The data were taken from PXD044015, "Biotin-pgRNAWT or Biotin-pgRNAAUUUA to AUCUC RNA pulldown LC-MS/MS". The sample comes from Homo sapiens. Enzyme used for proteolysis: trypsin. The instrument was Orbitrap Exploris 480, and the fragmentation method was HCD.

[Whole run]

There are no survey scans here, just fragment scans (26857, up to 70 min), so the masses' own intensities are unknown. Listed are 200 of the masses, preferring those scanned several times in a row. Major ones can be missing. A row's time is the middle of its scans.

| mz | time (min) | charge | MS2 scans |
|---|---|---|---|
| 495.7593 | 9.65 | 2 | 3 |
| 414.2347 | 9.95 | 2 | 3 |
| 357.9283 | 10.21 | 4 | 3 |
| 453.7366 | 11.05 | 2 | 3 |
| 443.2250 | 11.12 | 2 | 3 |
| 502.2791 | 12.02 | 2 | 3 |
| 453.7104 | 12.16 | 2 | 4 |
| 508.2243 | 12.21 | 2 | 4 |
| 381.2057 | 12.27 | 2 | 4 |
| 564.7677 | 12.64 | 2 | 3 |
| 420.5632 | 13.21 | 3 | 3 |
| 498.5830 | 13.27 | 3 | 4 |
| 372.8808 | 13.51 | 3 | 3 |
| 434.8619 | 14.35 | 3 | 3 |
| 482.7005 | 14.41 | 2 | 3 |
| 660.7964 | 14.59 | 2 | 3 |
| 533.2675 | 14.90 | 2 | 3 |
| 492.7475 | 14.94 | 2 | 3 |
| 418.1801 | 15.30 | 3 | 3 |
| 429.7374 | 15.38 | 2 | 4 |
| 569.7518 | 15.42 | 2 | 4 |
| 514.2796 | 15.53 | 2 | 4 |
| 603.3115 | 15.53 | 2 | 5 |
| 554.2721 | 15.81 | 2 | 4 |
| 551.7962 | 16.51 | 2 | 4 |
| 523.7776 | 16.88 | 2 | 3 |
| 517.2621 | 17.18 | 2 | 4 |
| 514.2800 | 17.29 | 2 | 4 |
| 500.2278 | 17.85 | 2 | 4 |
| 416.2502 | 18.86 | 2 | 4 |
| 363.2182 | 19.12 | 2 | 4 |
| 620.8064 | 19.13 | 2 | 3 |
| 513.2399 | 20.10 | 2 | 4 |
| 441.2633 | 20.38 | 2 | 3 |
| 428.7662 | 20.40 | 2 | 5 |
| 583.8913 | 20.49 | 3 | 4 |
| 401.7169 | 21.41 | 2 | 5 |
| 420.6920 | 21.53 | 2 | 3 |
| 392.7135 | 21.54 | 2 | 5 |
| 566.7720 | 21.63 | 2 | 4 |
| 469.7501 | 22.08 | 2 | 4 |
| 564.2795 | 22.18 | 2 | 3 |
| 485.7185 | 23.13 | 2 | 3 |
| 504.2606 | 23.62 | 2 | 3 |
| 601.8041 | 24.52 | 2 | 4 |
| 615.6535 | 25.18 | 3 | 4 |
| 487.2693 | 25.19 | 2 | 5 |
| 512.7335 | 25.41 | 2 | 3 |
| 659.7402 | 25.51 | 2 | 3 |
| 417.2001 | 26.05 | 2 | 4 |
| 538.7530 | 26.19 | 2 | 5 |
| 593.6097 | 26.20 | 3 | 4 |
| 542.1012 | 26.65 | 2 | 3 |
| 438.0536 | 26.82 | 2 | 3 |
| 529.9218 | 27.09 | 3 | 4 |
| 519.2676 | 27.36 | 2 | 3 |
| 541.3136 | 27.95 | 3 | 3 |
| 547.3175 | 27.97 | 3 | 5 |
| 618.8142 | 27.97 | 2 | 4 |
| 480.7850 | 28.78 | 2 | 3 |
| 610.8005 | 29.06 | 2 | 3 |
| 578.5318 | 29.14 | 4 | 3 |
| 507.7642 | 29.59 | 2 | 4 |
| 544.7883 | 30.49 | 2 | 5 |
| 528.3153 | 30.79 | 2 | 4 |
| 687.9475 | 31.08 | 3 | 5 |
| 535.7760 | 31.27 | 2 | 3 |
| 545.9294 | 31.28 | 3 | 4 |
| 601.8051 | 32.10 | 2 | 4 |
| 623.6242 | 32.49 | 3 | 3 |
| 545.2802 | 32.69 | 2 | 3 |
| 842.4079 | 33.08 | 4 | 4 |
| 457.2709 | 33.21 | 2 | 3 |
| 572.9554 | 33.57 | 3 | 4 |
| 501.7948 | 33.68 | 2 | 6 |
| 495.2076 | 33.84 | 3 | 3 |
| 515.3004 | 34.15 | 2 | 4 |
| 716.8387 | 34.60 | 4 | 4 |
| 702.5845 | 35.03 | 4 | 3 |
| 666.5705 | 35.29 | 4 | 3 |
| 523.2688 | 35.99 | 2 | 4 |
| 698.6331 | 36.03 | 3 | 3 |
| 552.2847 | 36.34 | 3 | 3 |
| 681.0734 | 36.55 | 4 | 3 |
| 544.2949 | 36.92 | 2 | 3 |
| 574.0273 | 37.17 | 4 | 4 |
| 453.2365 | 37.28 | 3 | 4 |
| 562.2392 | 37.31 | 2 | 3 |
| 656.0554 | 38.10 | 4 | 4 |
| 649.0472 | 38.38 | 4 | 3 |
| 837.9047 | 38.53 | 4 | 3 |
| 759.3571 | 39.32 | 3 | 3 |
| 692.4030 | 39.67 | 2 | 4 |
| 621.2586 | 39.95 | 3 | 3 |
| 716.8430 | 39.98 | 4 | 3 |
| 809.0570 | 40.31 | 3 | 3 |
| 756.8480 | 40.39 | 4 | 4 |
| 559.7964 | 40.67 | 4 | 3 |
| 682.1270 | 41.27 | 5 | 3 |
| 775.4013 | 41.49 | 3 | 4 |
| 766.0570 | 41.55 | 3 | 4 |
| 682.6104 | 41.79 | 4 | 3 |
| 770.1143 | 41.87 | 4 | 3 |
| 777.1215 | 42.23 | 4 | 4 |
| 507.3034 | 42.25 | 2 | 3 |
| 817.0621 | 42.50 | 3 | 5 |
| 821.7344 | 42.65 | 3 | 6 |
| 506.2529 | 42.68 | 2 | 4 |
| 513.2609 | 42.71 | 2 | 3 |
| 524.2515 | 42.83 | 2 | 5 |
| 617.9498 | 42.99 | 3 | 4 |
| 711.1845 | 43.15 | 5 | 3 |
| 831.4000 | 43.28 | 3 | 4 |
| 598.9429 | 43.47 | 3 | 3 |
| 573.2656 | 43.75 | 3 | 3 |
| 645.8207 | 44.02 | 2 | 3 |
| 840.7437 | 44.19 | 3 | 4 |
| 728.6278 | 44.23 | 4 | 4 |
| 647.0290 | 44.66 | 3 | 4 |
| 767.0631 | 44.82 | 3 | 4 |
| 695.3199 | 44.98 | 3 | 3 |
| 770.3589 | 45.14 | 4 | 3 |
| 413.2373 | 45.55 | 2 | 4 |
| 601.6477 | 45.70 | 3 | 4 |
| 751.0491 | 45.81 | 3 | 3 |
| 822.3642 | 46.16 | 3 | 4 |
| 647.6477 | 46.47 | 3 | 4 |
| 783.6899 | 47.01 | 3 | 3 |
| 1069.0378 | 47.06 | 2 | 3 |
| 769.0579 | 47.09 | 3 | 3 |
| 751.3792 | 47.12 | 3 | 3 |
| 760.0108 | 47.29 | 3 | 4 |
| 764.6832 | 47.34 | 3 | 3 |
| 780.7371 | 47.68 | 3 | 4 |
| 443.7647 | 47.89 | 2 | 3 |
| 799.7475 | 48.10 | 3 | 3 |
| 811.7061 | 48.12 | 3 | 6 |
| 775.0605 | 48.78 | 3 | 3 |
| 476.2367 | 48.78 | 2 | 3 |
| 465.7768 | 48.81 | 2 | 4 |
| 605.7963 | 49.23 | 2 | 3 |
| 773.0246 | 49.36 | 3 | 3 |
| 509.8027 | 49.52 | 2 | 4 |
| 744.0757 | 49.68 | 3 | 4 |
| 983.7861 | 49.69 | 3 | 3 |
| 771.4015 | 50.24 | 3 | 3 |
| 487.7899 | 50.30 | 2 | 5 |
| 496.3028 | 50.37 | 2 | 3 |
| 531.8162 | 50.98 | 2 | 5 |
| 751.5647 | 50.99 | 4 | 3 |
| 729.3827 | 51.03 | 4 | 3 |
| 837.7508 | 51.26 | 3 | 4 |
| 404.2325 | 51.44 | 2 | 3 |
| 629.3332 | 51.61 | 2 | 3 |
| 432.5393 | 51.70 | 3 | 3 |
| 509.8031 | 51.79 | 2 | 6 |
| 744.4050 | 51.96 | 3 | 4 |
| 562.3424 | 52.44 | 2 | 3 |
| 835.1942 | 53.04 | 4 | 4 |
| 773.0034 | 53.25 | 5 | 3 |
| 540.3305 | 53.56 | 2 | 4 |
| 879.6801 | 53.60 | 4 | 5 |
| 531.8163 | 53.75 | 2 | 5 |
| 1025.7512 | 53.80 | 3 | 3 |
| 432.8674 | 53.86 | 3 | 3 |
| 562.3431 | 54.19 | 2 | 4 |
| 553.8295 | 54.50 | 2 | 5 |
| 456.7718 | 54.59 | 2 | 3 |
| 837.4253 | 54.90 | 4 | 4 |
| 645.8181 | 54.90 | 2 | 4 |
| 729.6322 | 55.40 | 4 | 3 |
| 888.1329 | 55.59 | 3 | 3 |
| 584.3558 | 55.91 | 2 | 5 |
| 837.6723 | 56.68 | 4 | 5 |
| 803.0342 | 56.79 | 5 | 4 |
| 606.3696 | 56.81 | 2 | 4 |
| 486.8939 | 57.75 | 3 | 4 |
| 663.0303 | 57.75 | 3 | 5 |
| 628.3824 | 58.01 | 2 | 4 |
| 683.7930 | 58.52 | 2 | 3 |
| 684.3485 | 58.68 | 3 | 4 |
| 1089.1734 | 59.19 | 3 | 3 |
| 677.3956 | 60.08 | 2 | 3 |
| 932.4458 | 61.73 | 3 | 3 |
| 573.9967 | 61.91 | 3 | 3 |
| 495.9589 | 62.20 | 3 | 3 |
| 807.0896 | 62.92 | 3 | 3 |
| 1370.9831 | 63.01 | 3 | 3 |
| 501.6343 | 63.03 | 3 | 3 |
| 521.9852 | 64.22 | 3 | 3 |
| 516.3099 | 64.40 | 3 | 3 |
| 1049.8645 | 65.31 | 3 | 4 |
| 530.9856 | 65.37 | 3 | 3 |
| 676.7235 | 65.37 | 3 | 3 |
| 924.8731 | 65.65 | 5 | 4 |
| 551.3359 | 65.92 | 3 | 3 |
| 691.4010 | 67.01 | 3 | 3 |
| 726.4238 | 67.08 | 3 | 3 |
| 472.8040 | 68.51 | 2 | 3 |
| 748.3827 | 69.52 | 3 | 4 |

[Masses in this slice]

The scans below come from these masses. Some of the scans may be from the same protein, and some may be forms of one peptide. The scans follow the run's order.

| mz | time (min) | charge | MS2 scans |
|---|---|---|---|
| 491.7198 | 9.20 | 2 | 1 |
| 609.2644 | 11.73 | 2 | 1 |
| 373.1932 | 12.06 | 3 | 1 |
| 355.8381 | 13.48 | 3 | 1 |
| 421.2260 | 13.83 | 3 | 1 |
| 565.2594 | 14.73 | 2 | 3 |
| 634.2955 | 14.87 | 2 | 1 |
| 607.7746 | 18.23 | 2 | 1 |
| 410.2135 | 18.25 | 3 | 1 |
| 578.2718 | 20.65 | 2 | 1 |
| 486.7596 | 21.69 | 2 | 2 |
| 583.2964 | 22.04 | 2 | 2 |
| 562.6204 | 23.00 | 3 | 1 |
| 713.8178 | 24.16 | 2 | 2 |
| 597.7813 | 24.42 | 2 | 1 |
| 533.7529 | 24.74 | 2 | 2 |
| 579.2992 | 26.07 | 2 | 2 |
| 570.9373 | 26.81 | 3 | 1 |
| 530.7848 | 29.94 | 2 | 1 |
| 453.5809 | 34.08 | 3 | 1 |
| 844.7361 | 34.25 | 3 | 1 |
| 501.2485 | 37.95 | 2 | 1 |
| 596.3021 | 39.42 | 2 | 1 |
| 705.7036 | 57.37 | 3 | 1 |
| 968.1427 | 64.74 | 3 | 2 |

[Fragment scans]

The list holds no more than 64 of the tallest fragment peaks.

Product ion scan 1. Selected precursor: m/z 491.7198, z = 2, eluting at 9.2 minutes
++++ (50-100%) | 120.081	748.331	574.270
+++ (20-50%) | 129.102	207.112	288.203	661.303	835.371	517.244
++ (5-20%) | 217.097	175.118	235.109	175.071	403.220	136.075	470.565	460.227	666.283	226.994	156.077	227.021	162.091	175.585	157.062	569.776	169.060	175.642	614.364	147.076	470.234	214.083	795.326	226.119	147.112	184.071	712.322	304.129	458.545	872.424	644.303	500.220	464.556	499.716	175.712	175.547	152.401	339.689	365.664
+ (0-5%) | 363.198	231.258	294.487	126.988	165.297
Peak identities: 120.081 imm(F) | 748.331 y10 | 574.270 y8 | 207.112 a2 | 661.303 y9 | 835.371 y11 | 517.244 y7 | 217.097 b2-H2O | 175.118 y1 | 235.109 b2 | 175.071 int. SS | 460.227 y6 | 157.062 int. SS-H2O | 147.076 int. SS-CO | 304.129 b3-H2O | 500.220 y7-NH3 | 365.664 y10-H2O++
Possible identities:
  FSSSGGGGGGGR (99%)

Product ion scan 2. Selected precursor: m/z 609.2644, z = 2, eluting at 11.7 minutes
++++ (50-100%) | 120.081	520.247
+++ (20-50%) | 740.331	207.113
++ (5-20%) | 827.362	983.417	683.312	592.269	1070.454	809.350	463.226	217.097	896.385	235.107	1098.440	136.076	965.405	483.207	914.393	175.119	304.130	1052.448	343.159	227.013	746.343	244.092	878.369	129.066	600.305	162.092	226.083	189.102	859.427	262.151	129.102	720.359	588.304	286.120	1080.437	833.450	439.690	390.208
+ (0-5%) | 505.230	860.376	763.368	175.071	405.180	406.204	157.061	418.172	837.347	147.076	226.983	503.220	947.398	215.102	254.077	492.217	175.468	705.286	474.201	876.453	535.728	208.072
Peak identities: 120.081 imm(F) | 520.247 y6 | 740.331 y8 | 207.113 a2 | 827.362 y9 | 983.417 y11 | 683.312 y7 | 1070.454 y12 | 809.350 y9-H2O | 463.226 y5 | 217.097 b2-H2O | 896.385 y10-H2O | 235.107 b2 | 136.076 imm(Y) | 965.405 y11-H2O | 483.207 y11-H2O++ | 914.393 y10 | 175.119 y1 | 304.130 b3 | 1052.448 y12-H2O | 244.092 int. SS(-h2o)S | 129.066 int. SS(-h2o)-CO | 226.083 int. SS(-h2o)S-H2O | 262.151 y2 | 286.120 b3-H2O | 175.071 int. SS | 405.180 y9-H2O++ | 406.204 y4 | 157.061 int. SS(-h2o) | 147.076 int. SS-CO | 503.220 y6-NH3 | 492.217 y11++ | 535.728 y12++
Possible identities:
  FSS(-h2o)SSGYGGGSSR (45%)
  FSSSS(-h2o)GYGGGSSR (30%)
  FSSS(-h2o)SGYGGGSSR (15%)
Too few site-determining ions to place the modification firmly.

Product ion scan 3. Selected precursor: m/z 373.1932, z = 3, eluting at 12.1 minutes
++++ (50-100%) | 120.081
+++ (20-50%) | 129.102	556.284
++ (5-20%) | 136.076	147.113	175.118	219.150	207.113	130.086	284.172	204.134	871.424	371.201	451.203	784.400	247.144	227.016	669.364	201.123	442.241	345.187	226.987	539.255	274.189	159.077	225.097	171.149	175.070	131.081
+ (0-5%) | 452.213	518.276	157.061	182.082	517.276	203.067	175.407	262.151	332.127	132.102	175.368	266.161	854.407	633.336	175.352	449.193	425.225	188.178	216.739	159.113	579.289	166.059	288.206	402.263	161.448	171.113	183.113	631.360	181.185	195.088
Peak identities: 120.081 imm(F) | 129.102 y1-H2O | 556.284 y5 | 147.113 y1 | 219.150 a2 | 130.086 y1-NH3 | 284.172 y2 | 871.424 y8 | 371.201 y3 | 784.400 y7 | 247.144 b2 | 669.364 y6 | 442.241 y4 | 539.255 y5-NH3 | 159.077 int. AS | 225.097 int. SH | 175.070 int. SD-CO | 131.081 int. AS-CO | 203.067 int. SD | 266.161 y2-H2O | 854.407 y8-NH3
Possible identities:
  VFSDINASHK (99%)

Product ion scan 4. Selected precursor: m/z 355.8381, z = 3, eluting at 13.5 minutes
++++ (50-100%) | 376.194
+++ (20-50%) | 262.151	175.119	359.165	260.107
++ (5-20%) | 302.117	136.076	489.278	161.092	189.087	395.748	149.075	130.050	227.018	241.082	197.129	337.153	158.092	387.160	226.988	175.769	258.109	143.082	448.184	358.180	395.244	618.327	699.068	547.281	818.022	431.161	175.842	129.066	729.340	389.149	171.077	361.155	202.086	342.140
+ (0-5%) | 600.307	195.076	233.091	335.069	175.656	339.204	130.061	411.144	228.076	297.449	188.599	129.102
Peak identities: 376.194 y3 | 262.151 y2 | 175.119 y1 | 359.165 y3-NH3 | 260.107 int. MQ | 302.117 b3-H2O | 489.278 y4 | 161.092 a2 | 189.087 b2 | 158.092 y1-NH3 | 258.109 int. QE | 448.184 b4 | 358.180 y3-H2O | 618.327 y5 | 431.161 b4-NH3 | 389.149 int. MQE | 171.077 b2-H2O | 361.155 int. TMQ | 600.307 y5-H2O | 188.599 y3++
Possible identities:
  STMQELNSR (99%)

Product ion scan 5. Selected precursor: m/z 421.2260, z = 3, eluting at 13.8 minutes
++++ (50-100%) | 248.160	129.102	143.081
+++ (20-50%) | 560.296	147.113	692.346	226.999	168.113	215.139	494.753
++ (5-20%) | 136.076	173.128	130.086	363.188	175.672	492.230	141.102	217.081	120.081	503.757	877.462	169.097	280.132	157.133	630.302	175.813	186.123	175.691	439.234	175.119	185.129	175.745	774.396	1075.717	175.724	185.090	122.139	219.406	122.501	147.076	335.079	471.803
Peak identities: 248.160 y2 | 129.102 y1-H2O | 143.081 b2 | 560.296 y9++ | 147.113 y1 | 692.346 y6 | 494.753 y8-H2O++ | 130.086 y1-NH3 | 363.188 y3 | 492.230 y4 | 217.081 int. DT | 503.757 y8++ | 877.462 y7 | 157.133 int. AL-CO | 439.234 y7++ | 185.129 int. AL
Possible identities:
  AALEK(cam)SLEDTK (90%)

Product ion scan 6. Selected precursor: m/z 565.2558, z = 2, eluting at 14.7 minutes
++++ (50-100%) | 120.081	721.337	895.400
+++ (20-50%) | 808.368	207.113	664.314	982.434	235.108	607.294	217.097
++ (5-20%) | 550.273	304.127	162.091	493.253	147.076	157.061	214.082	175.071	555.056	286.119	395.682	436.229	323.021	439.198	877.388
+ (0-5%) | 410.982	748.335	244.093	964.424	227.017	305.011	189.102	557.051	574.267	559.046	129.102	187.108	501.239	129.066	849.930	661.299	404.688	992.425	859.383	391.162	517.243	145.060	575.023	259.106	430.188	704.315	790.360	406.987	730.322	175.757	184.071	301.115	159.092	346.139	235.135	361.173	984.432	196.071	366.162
Against scan 1, this peptide measures about 147.07 Da heavier. The peaks in common include scan 1's b2. Shifted by that mass: that scan's y6 to 607.294 (y7 here), y7 to 664.314 (y8 here), y8 to 721.337 (y9 here), y9 to 808.368 (y10 here), y10 to 895.400 (y11 here).
Peak identities: 120.081 imm(F) | 721.337 y9 | 895.400 y11 | 808.368 y10 | 207.113 a2 | 664.314 y8 | 982.434 y12 | 235.108 b2 | 607.294 y7 | 217.097 b2-H2O | 550.273 y6 | 304.127 b3-H2O | 493.253 y5 | 147.076 int. SS-CO | 157.061 int. SS-H2O | 175.071 int. SS | 395.682 y10-H2O++ | 436.229 y4 | 439.198 y11-H2O++ | 877.388 y11-H2O | 964.424 b12 | 404.688 y10++ | 391.162 b4-H2O | 145.060 int. SG | 704.315 y9-NH3 | 790.360 y10-H2O | 361.173 y9++
Possible identities:
  FSSSGGGGGGGRF (99%)

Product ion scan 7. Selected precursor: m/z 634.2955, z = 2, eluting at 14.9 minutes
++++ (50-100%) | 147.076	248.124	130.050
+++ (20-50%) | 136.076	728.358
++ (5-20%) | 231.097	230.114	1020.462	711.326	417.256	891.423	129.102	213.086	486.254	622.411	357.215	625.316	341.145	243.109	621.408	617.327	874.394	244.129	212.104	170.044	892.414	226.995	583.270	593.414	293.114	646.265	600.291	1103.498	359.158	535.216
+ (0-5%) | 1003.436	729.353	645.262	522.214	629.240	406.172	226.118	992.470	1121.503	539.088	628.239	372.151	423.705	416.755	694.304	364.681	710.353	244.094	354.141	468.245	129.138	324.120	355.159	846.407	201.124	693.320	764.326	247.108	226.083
Peak identities: 147.076 y1 | 248.124 y2 | 130.050 y1-NH3 | 136.076 imm(Y) | 728.358 b6 | 231.097 y2-NH3 | 230.114 y2-H2O | 1020.462 b8 | 711.326 b6-NH3 | 891.423 b7 | 486.254 b4 | 357.215 b3 | 243.109 int. NQ | 874.394 b7-NH3 | 244.129 b2 | 583.270 b5-NH3 | 293.114 int. YE | 600.291 b5 | 1103.498 b9-H2O | 359.158 y3-H2O | 535.216 int. ENQY | 1003.436 b8-NH3 | 522.214 y4-H2O | 406.172 int. NQY | 226.118 b2-H2O | 992.470 a8 | 1121.503 b9 | 372.151 int. ENQ | 364.681 b6++ | 710.353 b6-H2O | 244.094 int. EN | 354.141 int. ENQ-H2O | 468.245 b4-H2O | 764.326 y6-H2O | 226.083 int. EN-H2O
Possible identities:
  KDIENQYETQ (99%)

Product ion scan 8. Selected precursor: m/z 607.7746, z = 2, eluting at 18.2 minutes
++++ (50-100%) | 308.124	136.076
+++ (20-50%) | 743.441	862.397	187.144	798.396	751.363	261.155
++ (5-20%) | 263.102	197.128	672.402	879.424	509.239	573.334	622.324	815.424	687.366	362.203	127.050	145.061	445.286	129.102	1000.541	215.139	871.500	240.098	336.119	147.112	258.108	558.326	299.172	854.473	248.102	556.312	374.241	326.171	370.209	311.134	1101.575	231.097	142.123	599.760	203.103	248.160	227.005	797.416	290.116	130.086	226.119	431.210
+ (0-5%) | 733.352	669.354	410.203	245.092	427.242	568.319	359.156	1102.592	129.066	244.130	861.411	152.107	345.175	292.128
Peak identities: 308.124 a2 | 136.076 imm(Y) | 862.397 y7-NH3 | 751.363 y6 | 879.424 y7 | 509.239 y4 | 622.324 y5 | 815.424 y7-CH4SO | 687.366 y6-CH4SO | 362.203 y3 | 145.061 a1 | 129.102 y1-H2O | 240.098 int. QE-H2O | 336.119 b2 | 147.112 y1 | 258.108 int. QE | 558.326 y5-CH4SO | 248.160 y2 | 130.086 y1-NH3 | 431.210 y7-H2O++ | 733.352 y6-H2O | 861.411 y7-H2O | 345.175 y3-NH3 | 292.128 int. YQ
Possible identities:
  (carb)-EYQELM(ox)NTK (90%)

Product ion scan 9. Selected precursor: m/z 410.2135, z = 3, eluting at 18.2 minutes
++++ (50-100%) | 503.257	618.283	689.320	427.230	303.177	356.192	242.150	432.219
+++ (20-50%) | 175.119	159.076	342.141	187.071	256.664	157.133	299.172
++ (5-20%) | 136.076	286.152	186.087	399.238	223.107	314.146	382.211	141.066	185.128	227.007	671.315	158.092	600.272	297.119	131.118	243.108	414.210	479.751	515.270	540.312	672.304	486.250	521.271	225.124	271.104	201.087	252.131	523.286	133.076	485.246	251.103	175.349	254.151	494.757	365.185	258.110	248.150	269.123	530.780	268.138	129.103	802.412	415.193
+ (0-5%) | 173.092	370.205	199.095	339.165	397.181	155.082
Peak identities: 503.257 y4 | 618.283 y5 | 689.320 y6 | 427.230 b4 | 303.177 y2 | 356.192 b3 | 242.150 b2 | 432.219 y3 | 175.119 y1 | 159.076 int. AD-CO | 187.071 int. AD | 157.133 int. AI-CO | 299.172 int. NAI | 286.152 y2-NH3 | 186.087 int. NA | 399.238 a4 | 314.146 int. QNA | 185.128 int. AI | 671.315 y6-H2O | 158.092 y1-NH3 | 600.272 y5-H2O | 243.108 int. QN | 414.210 y3-H2O | 540.312 b5 | 225.124 b2-NH3 | 201.087 int. AE | 252.131 y4++ | 523.286 b5-NH3 | 485.246 y4-H2O | 258.110 int. EQ | 415.193 y3-NH3 | 173.092 int. AE-CO | 370.205 int. NAIA | 339.165 b3-NH3
Possible identities:
  LQNAIADAEQR (99%)

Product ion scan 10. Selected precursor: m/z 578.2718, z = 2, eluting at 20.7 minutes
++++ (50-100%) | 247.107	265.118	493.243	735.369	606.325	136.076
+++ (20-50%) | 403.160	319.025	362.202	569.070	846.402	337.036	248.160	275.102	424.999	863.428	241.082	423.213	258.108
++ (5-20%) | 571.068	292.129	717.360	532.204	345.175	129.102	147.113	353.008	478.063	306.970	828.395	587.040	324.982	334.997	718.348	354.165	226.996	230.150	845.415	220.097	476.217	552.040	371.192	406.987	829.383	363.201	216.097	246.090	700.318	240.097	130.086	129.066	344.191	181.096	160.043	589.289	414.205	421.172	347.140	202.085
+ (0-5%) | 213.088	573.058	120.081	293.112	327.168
Against scan 8, the neutral mass is about 59.01 Da lighter. The peaks in common include that scan's y1, y2 and y3.
Peak identities: 265.118 a2 | 493.243 y4 | 735.369 y6 | 606.325 y5 | 136.076 imm(Y) | 403.160 b3-H2O | 362.202 y3 | 846.402 y7-NH3 | 248.160 y2 | 275.102 b2-H2O | 863.428 y7 | 423.213 y7-H2O++ | 258.108 int. QE | 292.129 int. YQ | 717.360 y6-H2O | 532.204 b4-H2O | 345.175 y3-NH3 | 129.102 y1-H2O | 147.113 y1 | 718.348 y6-NH3 | 230.150 y2-H2O | 845.415 y7-H2O | 476.217 y4-NH3 | 371.192 int. QEL | 216.097 int. NT | 246.090 int. MN | 240.097 int. QE-H2O | 130.086 y1-NH3 | 344.191 y3-H2O | 421.172 b3 | 347.140 int. MNT | 293.112 b2
Possible identities:
  EYQELMNTK (99%)

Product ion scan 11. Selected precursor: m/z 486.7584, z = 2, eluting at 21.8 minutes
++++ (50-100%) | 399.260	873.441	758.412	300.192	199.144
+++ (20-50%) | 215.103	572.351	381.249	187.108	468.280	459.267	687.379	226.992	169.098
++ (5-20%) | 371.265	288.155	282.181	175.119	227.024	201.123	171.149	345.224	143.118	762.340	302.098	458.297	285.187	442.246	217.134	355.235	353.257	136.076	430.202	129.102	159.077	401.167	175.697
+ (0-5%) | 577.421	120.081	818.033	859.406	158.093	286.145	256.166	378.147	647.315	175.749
Peak identities: 873.441 y8 | 758.412 y7 | 215.103 b2 | 572.351 y5 | 187.108 a2 | 459.267 y4 | 687.379 y6 | 175.119 y1 | 345.224 y3 | 302.098 int. DAD | 401.167 b4 | 158.093 y1-NH3
Possible identities:
  VDADINGLR (99%)

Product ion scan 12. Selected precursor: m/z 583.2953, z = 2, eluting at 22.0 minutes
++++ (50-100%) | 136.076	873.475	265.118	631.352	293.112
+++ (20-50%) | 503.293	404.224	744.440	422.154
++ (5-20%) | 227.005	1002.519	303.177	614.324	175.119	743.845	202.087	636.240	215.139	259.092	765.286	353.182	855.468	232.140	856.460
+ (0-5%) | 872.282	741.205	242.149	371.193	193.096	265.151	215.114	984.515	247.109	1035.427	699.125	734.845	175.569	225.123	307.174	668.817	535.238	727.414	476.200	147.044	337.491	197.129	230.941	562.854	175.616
Peak identities: 136.076 imm(Y) | 873.475 y8 | 265.118 a2 | 631.352 y6 | 293.112 b2 | 503.293 y5 | 404.224 y4 | 744.440 y7 | 422.154 b3 | 1002.519 y9 | 303.177 y3 | 614.324 y6-NH3 | 175.119 y1 | 259.092 int. EE | 353.182 int. ELQ-H2O | 855.468 y8-H2O | 232.140 y2 | 242.149 int. LQ | 371.193 int. ELQ | 215.114 y2-NH3 | 984.515 y9-H2O | 307.174 y6-H2O++ | 535.238 b4 | 727.414 y7-NH3
Possible identities:
  YEELQVTAGR (99%)

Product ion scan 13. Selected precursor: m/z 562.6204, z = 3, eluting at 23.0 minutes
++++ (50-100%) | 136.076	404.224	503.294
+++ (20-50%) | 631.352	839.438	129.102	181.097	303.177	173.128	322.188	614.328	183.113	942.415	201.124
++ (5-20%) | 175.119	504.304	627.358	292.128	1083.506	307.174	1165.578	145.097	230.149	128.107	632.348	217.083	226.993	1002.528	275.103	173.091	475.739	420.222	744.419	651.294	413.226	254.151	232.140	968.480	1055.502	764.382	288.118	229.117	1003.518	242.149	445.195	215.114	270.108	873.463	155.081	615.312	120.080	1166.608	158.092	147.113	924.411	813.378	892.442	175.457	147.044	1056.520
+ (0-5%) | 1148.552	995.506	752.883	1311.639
Relative to scan 12, this peptide measures about 520.26 Da heavier. Recurring here: scan 12's y1, y2, y3, y4, y5, y6 and y9. Shifted by that mass: scan 12's b2 to 813.378 (b6 here), b3 to 942.415 (b7 here), b4 to 1055.502 (b8 here).
Peak identities: 136.076 imm(Y) | 404.224 y4 | 503.294 y5 | 631.352 y6 | 303.177 y3 | 173.128 int. VT-CO | 614.328 y6-NH3 | 183.113 int. VT-H2O | 942.415 b7 | 201.124 int. VT | 175.119 y1 | 292.128 b2 | 307.174 y6-H2O++ | 1165.578 y10 | 145.097 int. TA-CO | 230.149 int. TK | 1002.528 y9 | 275.103 b2-NH3 | 173.091 int. TA | 232.140 y2 | 1055.502 b8 | 242.149 int. LQ | 215.114 y2-NH3 | 155.081 int. TA-H2O | 158.092 y1-NH3 | 924.411 b7-H2O | 813.378 b6 | 1148.552 y10-NH3 | 752.883 y13-H2O++
Possible identities:
  YQTKYEELQVTAGR (99%)

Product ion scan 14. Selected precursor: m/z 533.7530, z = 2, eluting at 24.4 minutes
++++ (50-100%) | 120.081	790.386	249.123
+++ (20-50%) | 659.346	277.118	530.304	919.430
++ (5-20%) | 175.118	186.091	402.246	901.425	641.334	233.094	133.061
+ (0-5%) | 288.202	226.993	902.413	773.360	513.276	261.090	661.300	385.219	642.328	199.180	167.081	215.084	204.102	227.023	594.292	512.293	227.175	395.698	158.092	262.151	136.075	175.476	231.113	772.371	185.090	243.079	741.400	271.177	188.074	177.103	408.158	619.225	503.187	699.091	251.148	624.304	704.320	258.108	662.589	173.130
Peak identities: 120.081 imm(F) | 790.386 y6 | 249.123 a2 | 659.346 y5 | 277.118 b2 | 530.304 y4 | 919.430 y7 | 175.118 y1 | 402.246 y3 | 901.425 y7-H2O | 641.334 y5-H2O | 233.094 int. EM-CO | 288.202 y2 | 773.360 y6-NH3 | 513.276 y4-NH3 | 261.090 int. EM | 385.219 y3-NH3 | 512.293 y4-H2O | 395.698 y6++ | 158.092 y1-NH3 | 772.371 y6-H2O | 243.079 int. EM-H2O | 271.177 y2-NH3 | 408.158 b3 | 258.108 int. EQ
Possible identities:
  FEMEQNLR (99%)

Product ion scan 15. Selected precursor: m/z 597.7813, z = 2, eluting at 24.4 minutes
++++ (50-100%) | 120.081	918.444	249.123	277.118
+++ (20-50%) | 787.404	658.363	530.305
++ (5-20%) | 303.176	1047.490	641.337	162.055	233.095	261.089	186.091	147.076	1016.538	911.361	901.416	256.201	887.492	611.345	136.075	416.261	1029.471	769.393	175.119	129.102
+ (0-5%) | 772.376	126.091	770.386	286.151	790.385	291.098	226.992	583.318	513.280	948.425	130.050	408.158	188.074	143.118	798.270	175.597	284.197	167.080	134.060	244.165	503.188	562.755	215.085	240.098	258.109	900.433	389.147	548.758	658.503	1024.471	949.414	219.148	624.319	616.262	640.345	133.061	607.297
Relative to scan 14, the neutral mass is about 128.06 Da heavier. The peaks in common include scan 14's b2 and b3. Moved by the same mass: scan 14's y1 to 303.176 (y2 here), y2 to 416.261 (y3 here), y3 to 530.305 (y4 here), y4 to 658.363 (y5 here), y5 to 787.404 (y6 here).
Peak identities: 120.081 imm(F) | 918.444 y7 | 249.123 a2 | 277.118 b2 | 787.404 y6 | 658.363 y5 | 530.305 y4 | 303.176 y2 | 1047.490 y8 | 641.337 y5-NH3 | 233.095 int. EM-CO | 261.089 int. EM | 147.076 y1 | 901.416 y7-NH3 | 416.261 y3 | 1029.471 y8-H2O | 769.393 y6-H2O | 286.151 y2-NH3 | 513.280 y4-NH3 | 130.050 y1-NH3 | 408.158 b3 | 503.188 int. MEQN | 240.098 int. EQ-H2O | 258.109 int. EQ | 900.433 y7-H2O | 389.147 int. MEQ
Possible identities:
  FEMEQNLRQ (99%)

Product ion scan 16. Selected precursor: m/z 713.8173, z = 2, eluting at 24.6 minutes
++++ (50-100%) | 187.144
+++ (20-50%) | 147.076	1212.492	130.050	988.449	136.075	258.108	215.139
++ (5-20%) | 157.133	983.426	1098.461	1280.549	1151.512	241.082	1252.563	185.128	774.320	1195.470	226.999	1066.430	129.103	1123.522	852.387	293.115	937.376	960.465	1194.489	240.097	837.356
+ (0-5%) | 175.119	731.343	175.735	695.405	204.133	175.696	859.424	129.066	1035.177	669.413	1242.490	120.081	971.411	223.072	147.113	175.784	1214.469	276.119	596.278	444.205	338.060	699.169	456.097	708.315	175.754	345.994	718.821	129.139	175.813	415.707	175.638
Peak identities: 187.144 a2 | 147.076 y1 | 1212.492 y9 | 130.050 y1-NH3 | 988.449 b8 | 136.075 imm(Y) | 258.108 y2-H2O | 215.139 b2 | 983.426 y7 | 1098.461 y8 | 1280.549 b10 | 1151.512 b9 | 1252.563 a10 | 1195.470 y9-NH3 | 1123.522 a9 | 852.387 y6 | 293.115 int. EY | 1194.489 y9-H2O | 731.343 b6 | 129.066 y1-H2O | 971.411 b8-NH3 | 276.119 y2 | 444.205 b4
Possible identities:
  TLNDMRQEYEQ (99%)

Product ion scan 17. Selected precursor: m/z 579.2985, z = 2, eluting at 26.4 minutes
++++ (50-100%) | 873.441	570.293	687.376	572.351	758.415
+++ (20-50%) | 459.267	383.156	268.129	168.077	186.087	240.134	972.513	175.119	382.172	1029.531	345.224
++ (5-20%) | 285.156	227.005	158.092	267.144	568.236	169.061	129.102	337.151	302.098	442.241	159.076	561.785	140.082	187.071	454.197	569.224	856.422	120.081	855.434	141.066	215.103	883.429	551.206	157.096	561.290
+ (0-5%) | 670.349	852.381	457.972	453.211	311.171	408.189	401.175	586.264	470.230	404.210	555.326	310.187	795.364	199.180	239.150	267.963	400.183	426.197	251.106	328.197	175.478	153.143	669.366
Relative to scan 11, this peptide measures about 185.08 Da heavier. The peaks in common include scan 11's y1, y3, y4, y5, y6, y7 and y8. Moved by the same mass: scan 11's b2 to 400.183 (b4 here).
Peak identities: 873.441 y8 | 570.293 precursor-H2O++ | 687.376 y6 | 572.351 y5 | 758.415 y7 | 459.267 y4 | 383.156 b4-NH3 | 268.129 b3-NH3 | 168.077 b2-H2O | 186.087 b2 | 972.513 y9 | 175.119 y1 | 382.172 b4-H2O | 1029.531 y10 | 345.224 y3 | 285.156 b3 | 158.092 a2 | 267.144 b3-H2O | 568.236 b6-H2O | 169.061 b2-NH3 | 129.102 int. GV-CO | 302.098 int. DAD | 442.241 y4-NH3 | 159.076 int. DA-CO | 187.071 int. DA | 454.197 b5-NH3 | 569.224 b6-NH3 | 856.422 y8-NH3 | 855.434 y8-H2O | 215.103 int. VD | 157.096 int. GV | 670.349 y6-NH3 | 852.381 b9-H2O | 453.211 b5-H2O | 555.326 y5-NH3 | 795.364 b8-H2O | 400.183 b4 | 328.197 y3-NH3 | 669.366 y6-H2O
Possible identities:
  QGVDADINGLR (99%)

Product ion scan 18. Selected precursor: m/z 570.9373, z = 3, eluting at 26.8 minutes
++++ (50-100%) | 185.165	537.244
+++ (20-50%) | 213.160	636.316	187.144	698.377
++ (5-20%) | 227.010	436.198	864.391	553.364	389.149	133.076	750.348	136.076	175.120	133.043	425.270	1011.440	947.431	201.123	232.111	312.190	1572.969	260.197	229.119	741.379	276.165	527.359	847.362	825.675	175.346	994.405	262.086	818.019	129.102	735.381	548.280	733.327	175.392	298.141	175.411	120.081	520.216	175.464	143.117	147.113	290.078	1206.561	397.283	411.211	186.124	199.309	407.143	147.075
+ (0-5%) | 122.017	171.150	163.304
Peak identities: 185.165 a2 | 537.244 y4 | 213.160 b2 | 636.316 y5 | 436.198 y3 | 864.391 y7 | 389.149 int. VEC(cam) | 750.348 y6 | 175.120 y1 | 133.043 imm(C(cam)) | 1011.440 y8 | 947.431 y8-CH4SO | 201.123 int. VT | 229.119 int. VE | 276.165 y2 | 847.362 y7-NH3 | 994.405 y8-NH3 | 262.086 int. M(ox)N | 733.327 y6-NH3 | 520.216 y4-NH3 | 290.078 int. EC(cam) | 407.143 int. C(cam)VM(ox)
Possible identities:
  LVVEC(cam)VM(ox)NNVTC(cam)TR (99%)

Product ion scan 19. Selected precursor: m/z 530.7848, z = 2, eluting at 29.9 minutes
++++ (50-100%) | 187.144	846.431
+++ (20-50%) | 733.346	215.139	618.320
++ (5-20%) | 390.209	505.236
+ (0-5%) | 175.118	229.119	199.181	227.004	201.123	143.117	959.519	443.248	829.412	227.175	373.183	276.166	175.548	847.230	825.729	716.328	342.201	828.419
Peak identities: 187.144 a2 | 846.431 y7 | 733.346 y6 | 215.139 b2 | 618.320 y5 | 390.209 y3 | 505.236 y4 | 175.118 y1 | 229.119 int. LD | 199.181 int. LL-CO | 201.123 int. LD-CO | 959.519 y8 | 443.248 b4 | 829.412 y7-NH3 | 227.175 int. LL | 373.183 y3-NH3 | 276.166 y2 | 342.201 int. LLD | 828.419 y7-H2O
Possible identities:
  TLLDIDNTR (99%)

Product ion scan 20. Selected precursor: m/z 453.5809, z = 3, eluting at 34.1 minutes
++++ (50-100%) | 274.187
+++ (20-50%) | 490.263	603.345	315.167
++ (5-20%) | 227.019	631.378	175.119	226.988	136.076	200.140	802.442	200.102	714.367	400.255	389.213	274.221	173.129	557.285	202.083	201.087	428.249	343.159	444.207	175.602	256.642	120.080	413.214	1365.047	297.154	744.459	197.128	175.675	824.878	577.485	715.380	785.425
Peak identities: 274.187 y2 | 490.263 y4 | 603.345 y5 | 315.167 b3 | 175.119 y1 | 802.442 y7 | 200.102 int. AQ | 400.255 a4 | 389.213 y3 | 173.129 a2 | 557.285 b5 | 202.083 int. SN | 201.087 int. EA | 428.249 b4 | 444.207 int. SNLE | 297.154 b3-H2O
Possible identities:
  ISNLEAQITDVR (99%)

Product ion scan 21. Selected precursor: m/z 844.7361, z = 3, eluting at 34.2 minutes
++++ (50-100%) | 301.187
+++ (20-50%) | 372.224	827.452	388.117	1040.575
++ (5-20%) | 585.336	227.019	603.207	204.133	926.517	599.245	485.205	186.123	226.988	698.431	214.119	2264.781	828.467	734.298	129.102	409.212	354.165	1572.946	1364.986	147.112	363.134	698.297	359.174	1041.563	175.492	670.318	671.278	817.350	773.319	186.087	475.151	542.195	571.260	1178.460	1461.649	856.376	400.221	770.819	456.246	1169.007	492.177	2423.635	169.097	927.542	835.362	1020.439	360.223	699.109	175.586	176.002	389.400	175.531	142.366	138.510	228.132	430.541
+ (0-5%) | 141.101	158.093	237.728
Peak identities: 301.187 y3 | 372.224 y4 | 827.452 y8 | 388.117 b3-H2O | 1040.575 y10 | 585.336 y6 | 603.207 b5-H2O | 204.133 y2 | 926.517 y9 | 186.123 y2-H2O | 698.431 y7 | 214.119 int. VN | 734.298 b6 | 129.102 y1-H2O | 147.112 y1 | 363.134 int. M(ox)SQ | 817.350 b7-H2O | 186.087 int. GQ | 475.151 b4-H2O | 400.221 int. QLTG | 456.246 int. NVEI | 492.177 int. EM(ox)SQ | 169.097 int. AP | 835.362 b7 | 1020.439 b9 | 141.101 int. AP-CO | 158.093 int. GQ-CO
Possible identities:
  EEM(ox)SQLTGQNSGDVNVEINVAPGK (99%)

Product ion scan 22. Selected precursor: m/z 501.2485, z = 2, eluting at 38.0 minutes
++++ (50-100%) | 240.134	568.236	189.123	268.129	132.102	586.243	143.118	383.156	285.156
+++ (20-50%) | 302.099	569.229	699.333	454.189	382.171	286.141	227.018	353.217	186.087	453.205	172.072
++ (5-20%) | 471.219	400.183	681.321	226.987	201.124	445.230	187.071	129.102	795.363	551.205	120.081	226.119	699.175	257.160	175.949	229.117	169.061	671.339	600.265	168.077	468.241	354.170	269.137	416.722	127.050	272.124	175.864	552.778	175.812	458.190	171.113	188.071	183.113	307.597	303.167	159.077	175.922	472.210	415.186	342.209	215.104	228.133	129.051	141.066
Against scan 17, this peptide measures about 156.10 Da lighter. Shared peaks include scan 17's b2, b3 and b4. Shifted by that mass: scan 17's y3 to 189.123 (y2 here), y4 to 303.167 (y3 here).
Peak identities: 568.236 b6-H2O | 189.123 y2 | 268.129 b3-NH3 | 132.102 y1 | 586.243 b6 | 383.156 b4-NH3 | 285.156 b3 | 302.099 int. DAD | 699.333 b7 | 454.189 b5-NH3 | 382.171 b4-H2O | 286.141 y3-NH3 | 186.087 b2 | 453.205 b5-H2O | 172.072 int. NG | 471.219 b5 | 400.183 b4 | 681.321 b7-H2O | 201.124 int. DI-CO | 187.071 int. DA | 795.363 b8-H2O | 257.160 a3 | 229.117 int. DI | 169.061 b2-NH3 | 671.339 a7 | 168.077 b2-H2O | 272.124 int. GVD | 171.113 y2-H2O | 303.167 y3 | 159.077 int. DA-CO | 215.104 int. VD | 228.133 int. IN
Possible identities:
  QGVDADINGL (99%)

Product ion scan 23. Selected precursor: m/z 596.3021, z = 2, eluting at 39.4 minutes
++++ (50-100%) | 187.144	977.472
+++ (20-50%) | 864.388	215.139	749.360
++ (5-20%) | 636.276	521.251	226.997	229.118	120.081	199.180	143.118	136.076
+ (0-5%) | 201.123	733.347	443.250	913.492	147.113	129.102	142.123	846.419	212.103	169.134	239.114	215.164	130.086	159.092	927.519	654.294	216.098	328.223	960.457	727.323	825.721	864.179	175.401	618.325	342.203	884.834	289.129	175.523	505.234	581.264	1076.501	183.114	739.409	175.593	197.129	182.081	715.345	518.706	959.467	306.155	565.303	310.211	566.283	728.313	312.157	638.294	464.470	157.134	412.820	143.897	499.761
Against scan 19, this peptide measures about 131.03 Da heavier. Recurring here: scan 19's b2 and b4. Shifted by that mass: scan 19's y3 to 521.251 (y4 here), y4 to 636.276 (y5 here), y5 to 749.360 (y6 here), y6 to 864.388 (y7 here), y7 to 977.472 (y8 here).
Peak identities: 187.144 a2 | 977.472 y8 | 864.388 y7 | 215.139 b2 | 749.360 y6 | 636.276 y5 | 521.251 y4 | 229.118 int. LD | 201.123 int. LD-CO | 443.250 b4 | 216.098 int. NT | 328.223 b3 | 342.203 int. LLD | 289.129 y2-NH3 | 197.129 b2-H2O | 959.467 y8-H2O | 310.211 b3-H2O
Possible identities:
  TLLDIDNTRM (90%)

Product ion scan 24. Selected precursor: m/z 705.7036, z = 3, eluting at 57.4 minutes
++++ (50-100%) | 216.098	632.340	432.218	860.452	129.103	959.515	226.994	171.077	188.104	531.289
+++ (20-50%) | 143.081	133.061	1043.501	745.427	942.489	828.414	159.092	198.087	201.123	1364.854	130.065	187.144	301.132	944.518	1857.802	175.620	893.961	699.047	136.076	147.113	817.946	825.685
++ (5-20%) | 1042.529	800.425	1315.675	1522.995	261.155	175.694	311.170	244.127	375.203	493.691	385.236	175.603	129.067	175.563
Peak identities: 216.098 b2 | 632.340 y6 | 432.218 y4 | 860.452 y8 | 129.103 y1-H2O | 959.515 y9 | 188.104 y3++ | 531.289 y5 | 1043.501 b9 | 745.427 y7 | 942.489 y9-NH3 | 198.087 b2-H2O | 201.123 int. TV | 893.961 y16++ | 147.113 y1 | 800.425 b7 | 1315.675 y12 | 261.155 y2 | 311.170 b3-H2O | 244.127 y2-NH3 | 375.203 y3
Possible identities:
  NTIDDLKDQIVDLTVGNNK (99%)

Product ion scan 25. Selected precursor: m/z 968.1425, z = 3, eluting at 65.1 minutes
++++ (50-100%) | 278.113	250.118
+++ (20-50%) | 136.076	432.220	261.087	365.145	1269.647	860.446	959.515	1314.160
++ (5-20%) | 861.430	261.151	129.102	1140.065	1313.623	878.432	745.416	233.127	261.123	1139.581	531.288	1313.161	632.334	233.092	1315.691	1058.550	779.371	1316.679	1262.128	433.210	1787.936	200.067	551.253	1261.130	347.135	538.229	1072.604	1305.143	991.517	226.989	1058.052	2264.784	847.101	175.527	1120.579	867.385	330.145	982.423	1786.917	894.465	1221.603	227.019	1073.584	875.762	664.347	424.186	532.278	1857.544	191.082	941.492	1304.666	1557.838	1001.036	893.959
Relative to scan 24, the neutral mass is about 787.32 Da heavier. The peaks in common include that scan's y4, y5, y6, y7, y8, y9, y12 and y16++.
Peak identities: 278.113 b2 | 250.118 a2 | 136.076 imm(Y) | 432.220 y4 | 261.087 b2-NH3 | 365.145 b3 | 1269.647 y22++ | 860.446 y8 | 959.515 y9 | 261.151 y2 | 129.102 y1-H2O | 745.416 y7 | 233.127 int. PY-CO | 261.123 int. PY | 1139.581 y20++ | 531.288 y5 | 1313.161 y23++ | 632.334 y6 | 1315.691 y12 | 1058.550 y19++ isotope | 1787.936 y16 isotope | 1261.130 y22-NH3++ | 347.135 b3-H2O | 538.229 int. PYYN | 1072.604 y10 | 1058.052 y19++ | 1786.917 y16 | 894.465 y16++ isotope | 424.186 int. PYY | 941.492 y9-H2O | 1304.666 y23-NH3++ | 1001.036 y18++ | 893.959 y16++
Possible identities:
  NYSPYYNTIDDLKDQIVDLTVGNNK (99%)

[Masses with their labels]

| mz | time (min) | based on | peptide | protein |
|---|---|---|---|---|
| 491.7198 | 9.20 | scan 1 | FSSSGGGGGGGR | KRT9 (or a close relative), a contaminant |
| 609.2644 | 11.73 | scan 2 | FSS(-h2o)SSGYGGGSSR (site uncertain) | KRT9 (or a close relative), a contaminant |
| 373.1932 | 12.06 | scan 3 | VFSDINASHK | SERPINB7 |
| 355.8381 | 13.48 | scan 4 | STMQELNSR | KRT9 (or a close relative), a contaminant |
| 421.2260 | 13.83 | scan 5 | AALEK(cam)SLEDTK | KRT9 (or a close relative), a contaminant |
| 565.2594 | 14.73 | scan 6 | FSSSGGGGGGGRF | KRT9 (or a close relative), a contaminant |
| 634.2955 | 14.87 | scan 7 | KDIENQYETQ | KRT9 (or a close relative), a contaminant |
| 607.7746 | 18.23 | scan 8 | (carb)-EYQELM(ox)NTK | KRT5 (or a close relative), a contaminant |
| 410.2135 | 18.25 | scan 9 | LQNAIADAEQR | KRT5 (or a close relative), a contaminant |
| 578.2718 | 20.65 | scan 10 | EYQELMNTK | KRT5 (or a close relative), a contaminant |
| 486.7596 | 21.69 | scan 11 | VDADINGLR | KRT9 (or a close relative), a contaminant |
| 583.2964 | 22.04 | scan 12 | YEELQVTAGR | KRT6A (or a close relative), a contaminant |
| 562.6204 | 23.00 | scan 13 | YQTKYEELQVTAGR | KRT6A (or a close relative), a contaminant |
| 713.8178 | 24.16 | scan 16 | TLNDMRQEYEQ | KRT9 (or a close relative), a contaminant |
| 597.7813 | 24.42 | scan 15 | FEMEQNLRQ | KRT9 (or a close relative), a contaminant |
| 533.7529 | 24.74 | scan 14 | FEMEQNLR | KRT9 (or a close relative), a contaminant |
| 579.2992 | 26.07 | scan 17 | QGVDADINGLR | KRT9 (or a close relative), a contaminant |
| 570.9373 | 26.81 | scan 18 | LVVEC(cam)VM(ox)NNVTC(cam)TR | FABP5 |
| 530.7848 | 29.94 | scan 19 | TLLDIDNTR | KRT9 (or a close relative), a contaminant |
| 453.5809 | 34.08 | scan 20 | ISNLEAQITDVR | KRT9 (or a close relative), a contaminant |
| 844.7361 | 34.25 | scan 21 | EEM(ox)SQLTGQNSGDVNVEINVAPGK | KRT9 (or a close relative), a contaminant |
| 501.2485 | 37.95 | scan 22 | QGVDADINGL | KRT9 (or a close relative), a contaminant |
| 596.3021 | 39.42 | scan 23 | TLLDIDNTRM | KRT9 (or a close relative), a contaminant |
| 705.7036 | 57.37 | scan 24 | NTIDDLKDQIVDLTVGNNK | KRT9 (or a close relative), a contaminant |
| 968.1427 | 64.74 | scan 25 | NYSPYYNTIDDLKDQIVDLTVGNNK | KRT9 (or a close relative), a contaminant |

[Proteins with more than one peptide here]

- Scans 1, 2, 4, 5, 6, 7, 11, 14, 15, 16, 17, 19, 20, 21, 22, 23, 24 and 25: 18 peptides of Keratin, type I cytoskeletal 9 (KRT9, P35527), a common contaminant. These scans cover residues 35-59, 155-163, 200-234, 243-261, 294-317, 322-332, 339-348, 392-402 and 416-427 of its 623 residues.
- Scans 8, 9 and 10: 2 peptides of Keratin, type II cytoskeletal 5 (KRT5, P13647), a common contaminant. These scans cover residues 410-420 and 452-460 of its 590 residues.
- Scans 12 and 13: 2 peptides of Keratin, type II cytoskeletal 6A (KRT6A, P02538), a common contaminant. These scans cover residues 356-369 of its 564 residues. Each could also come from a close relative.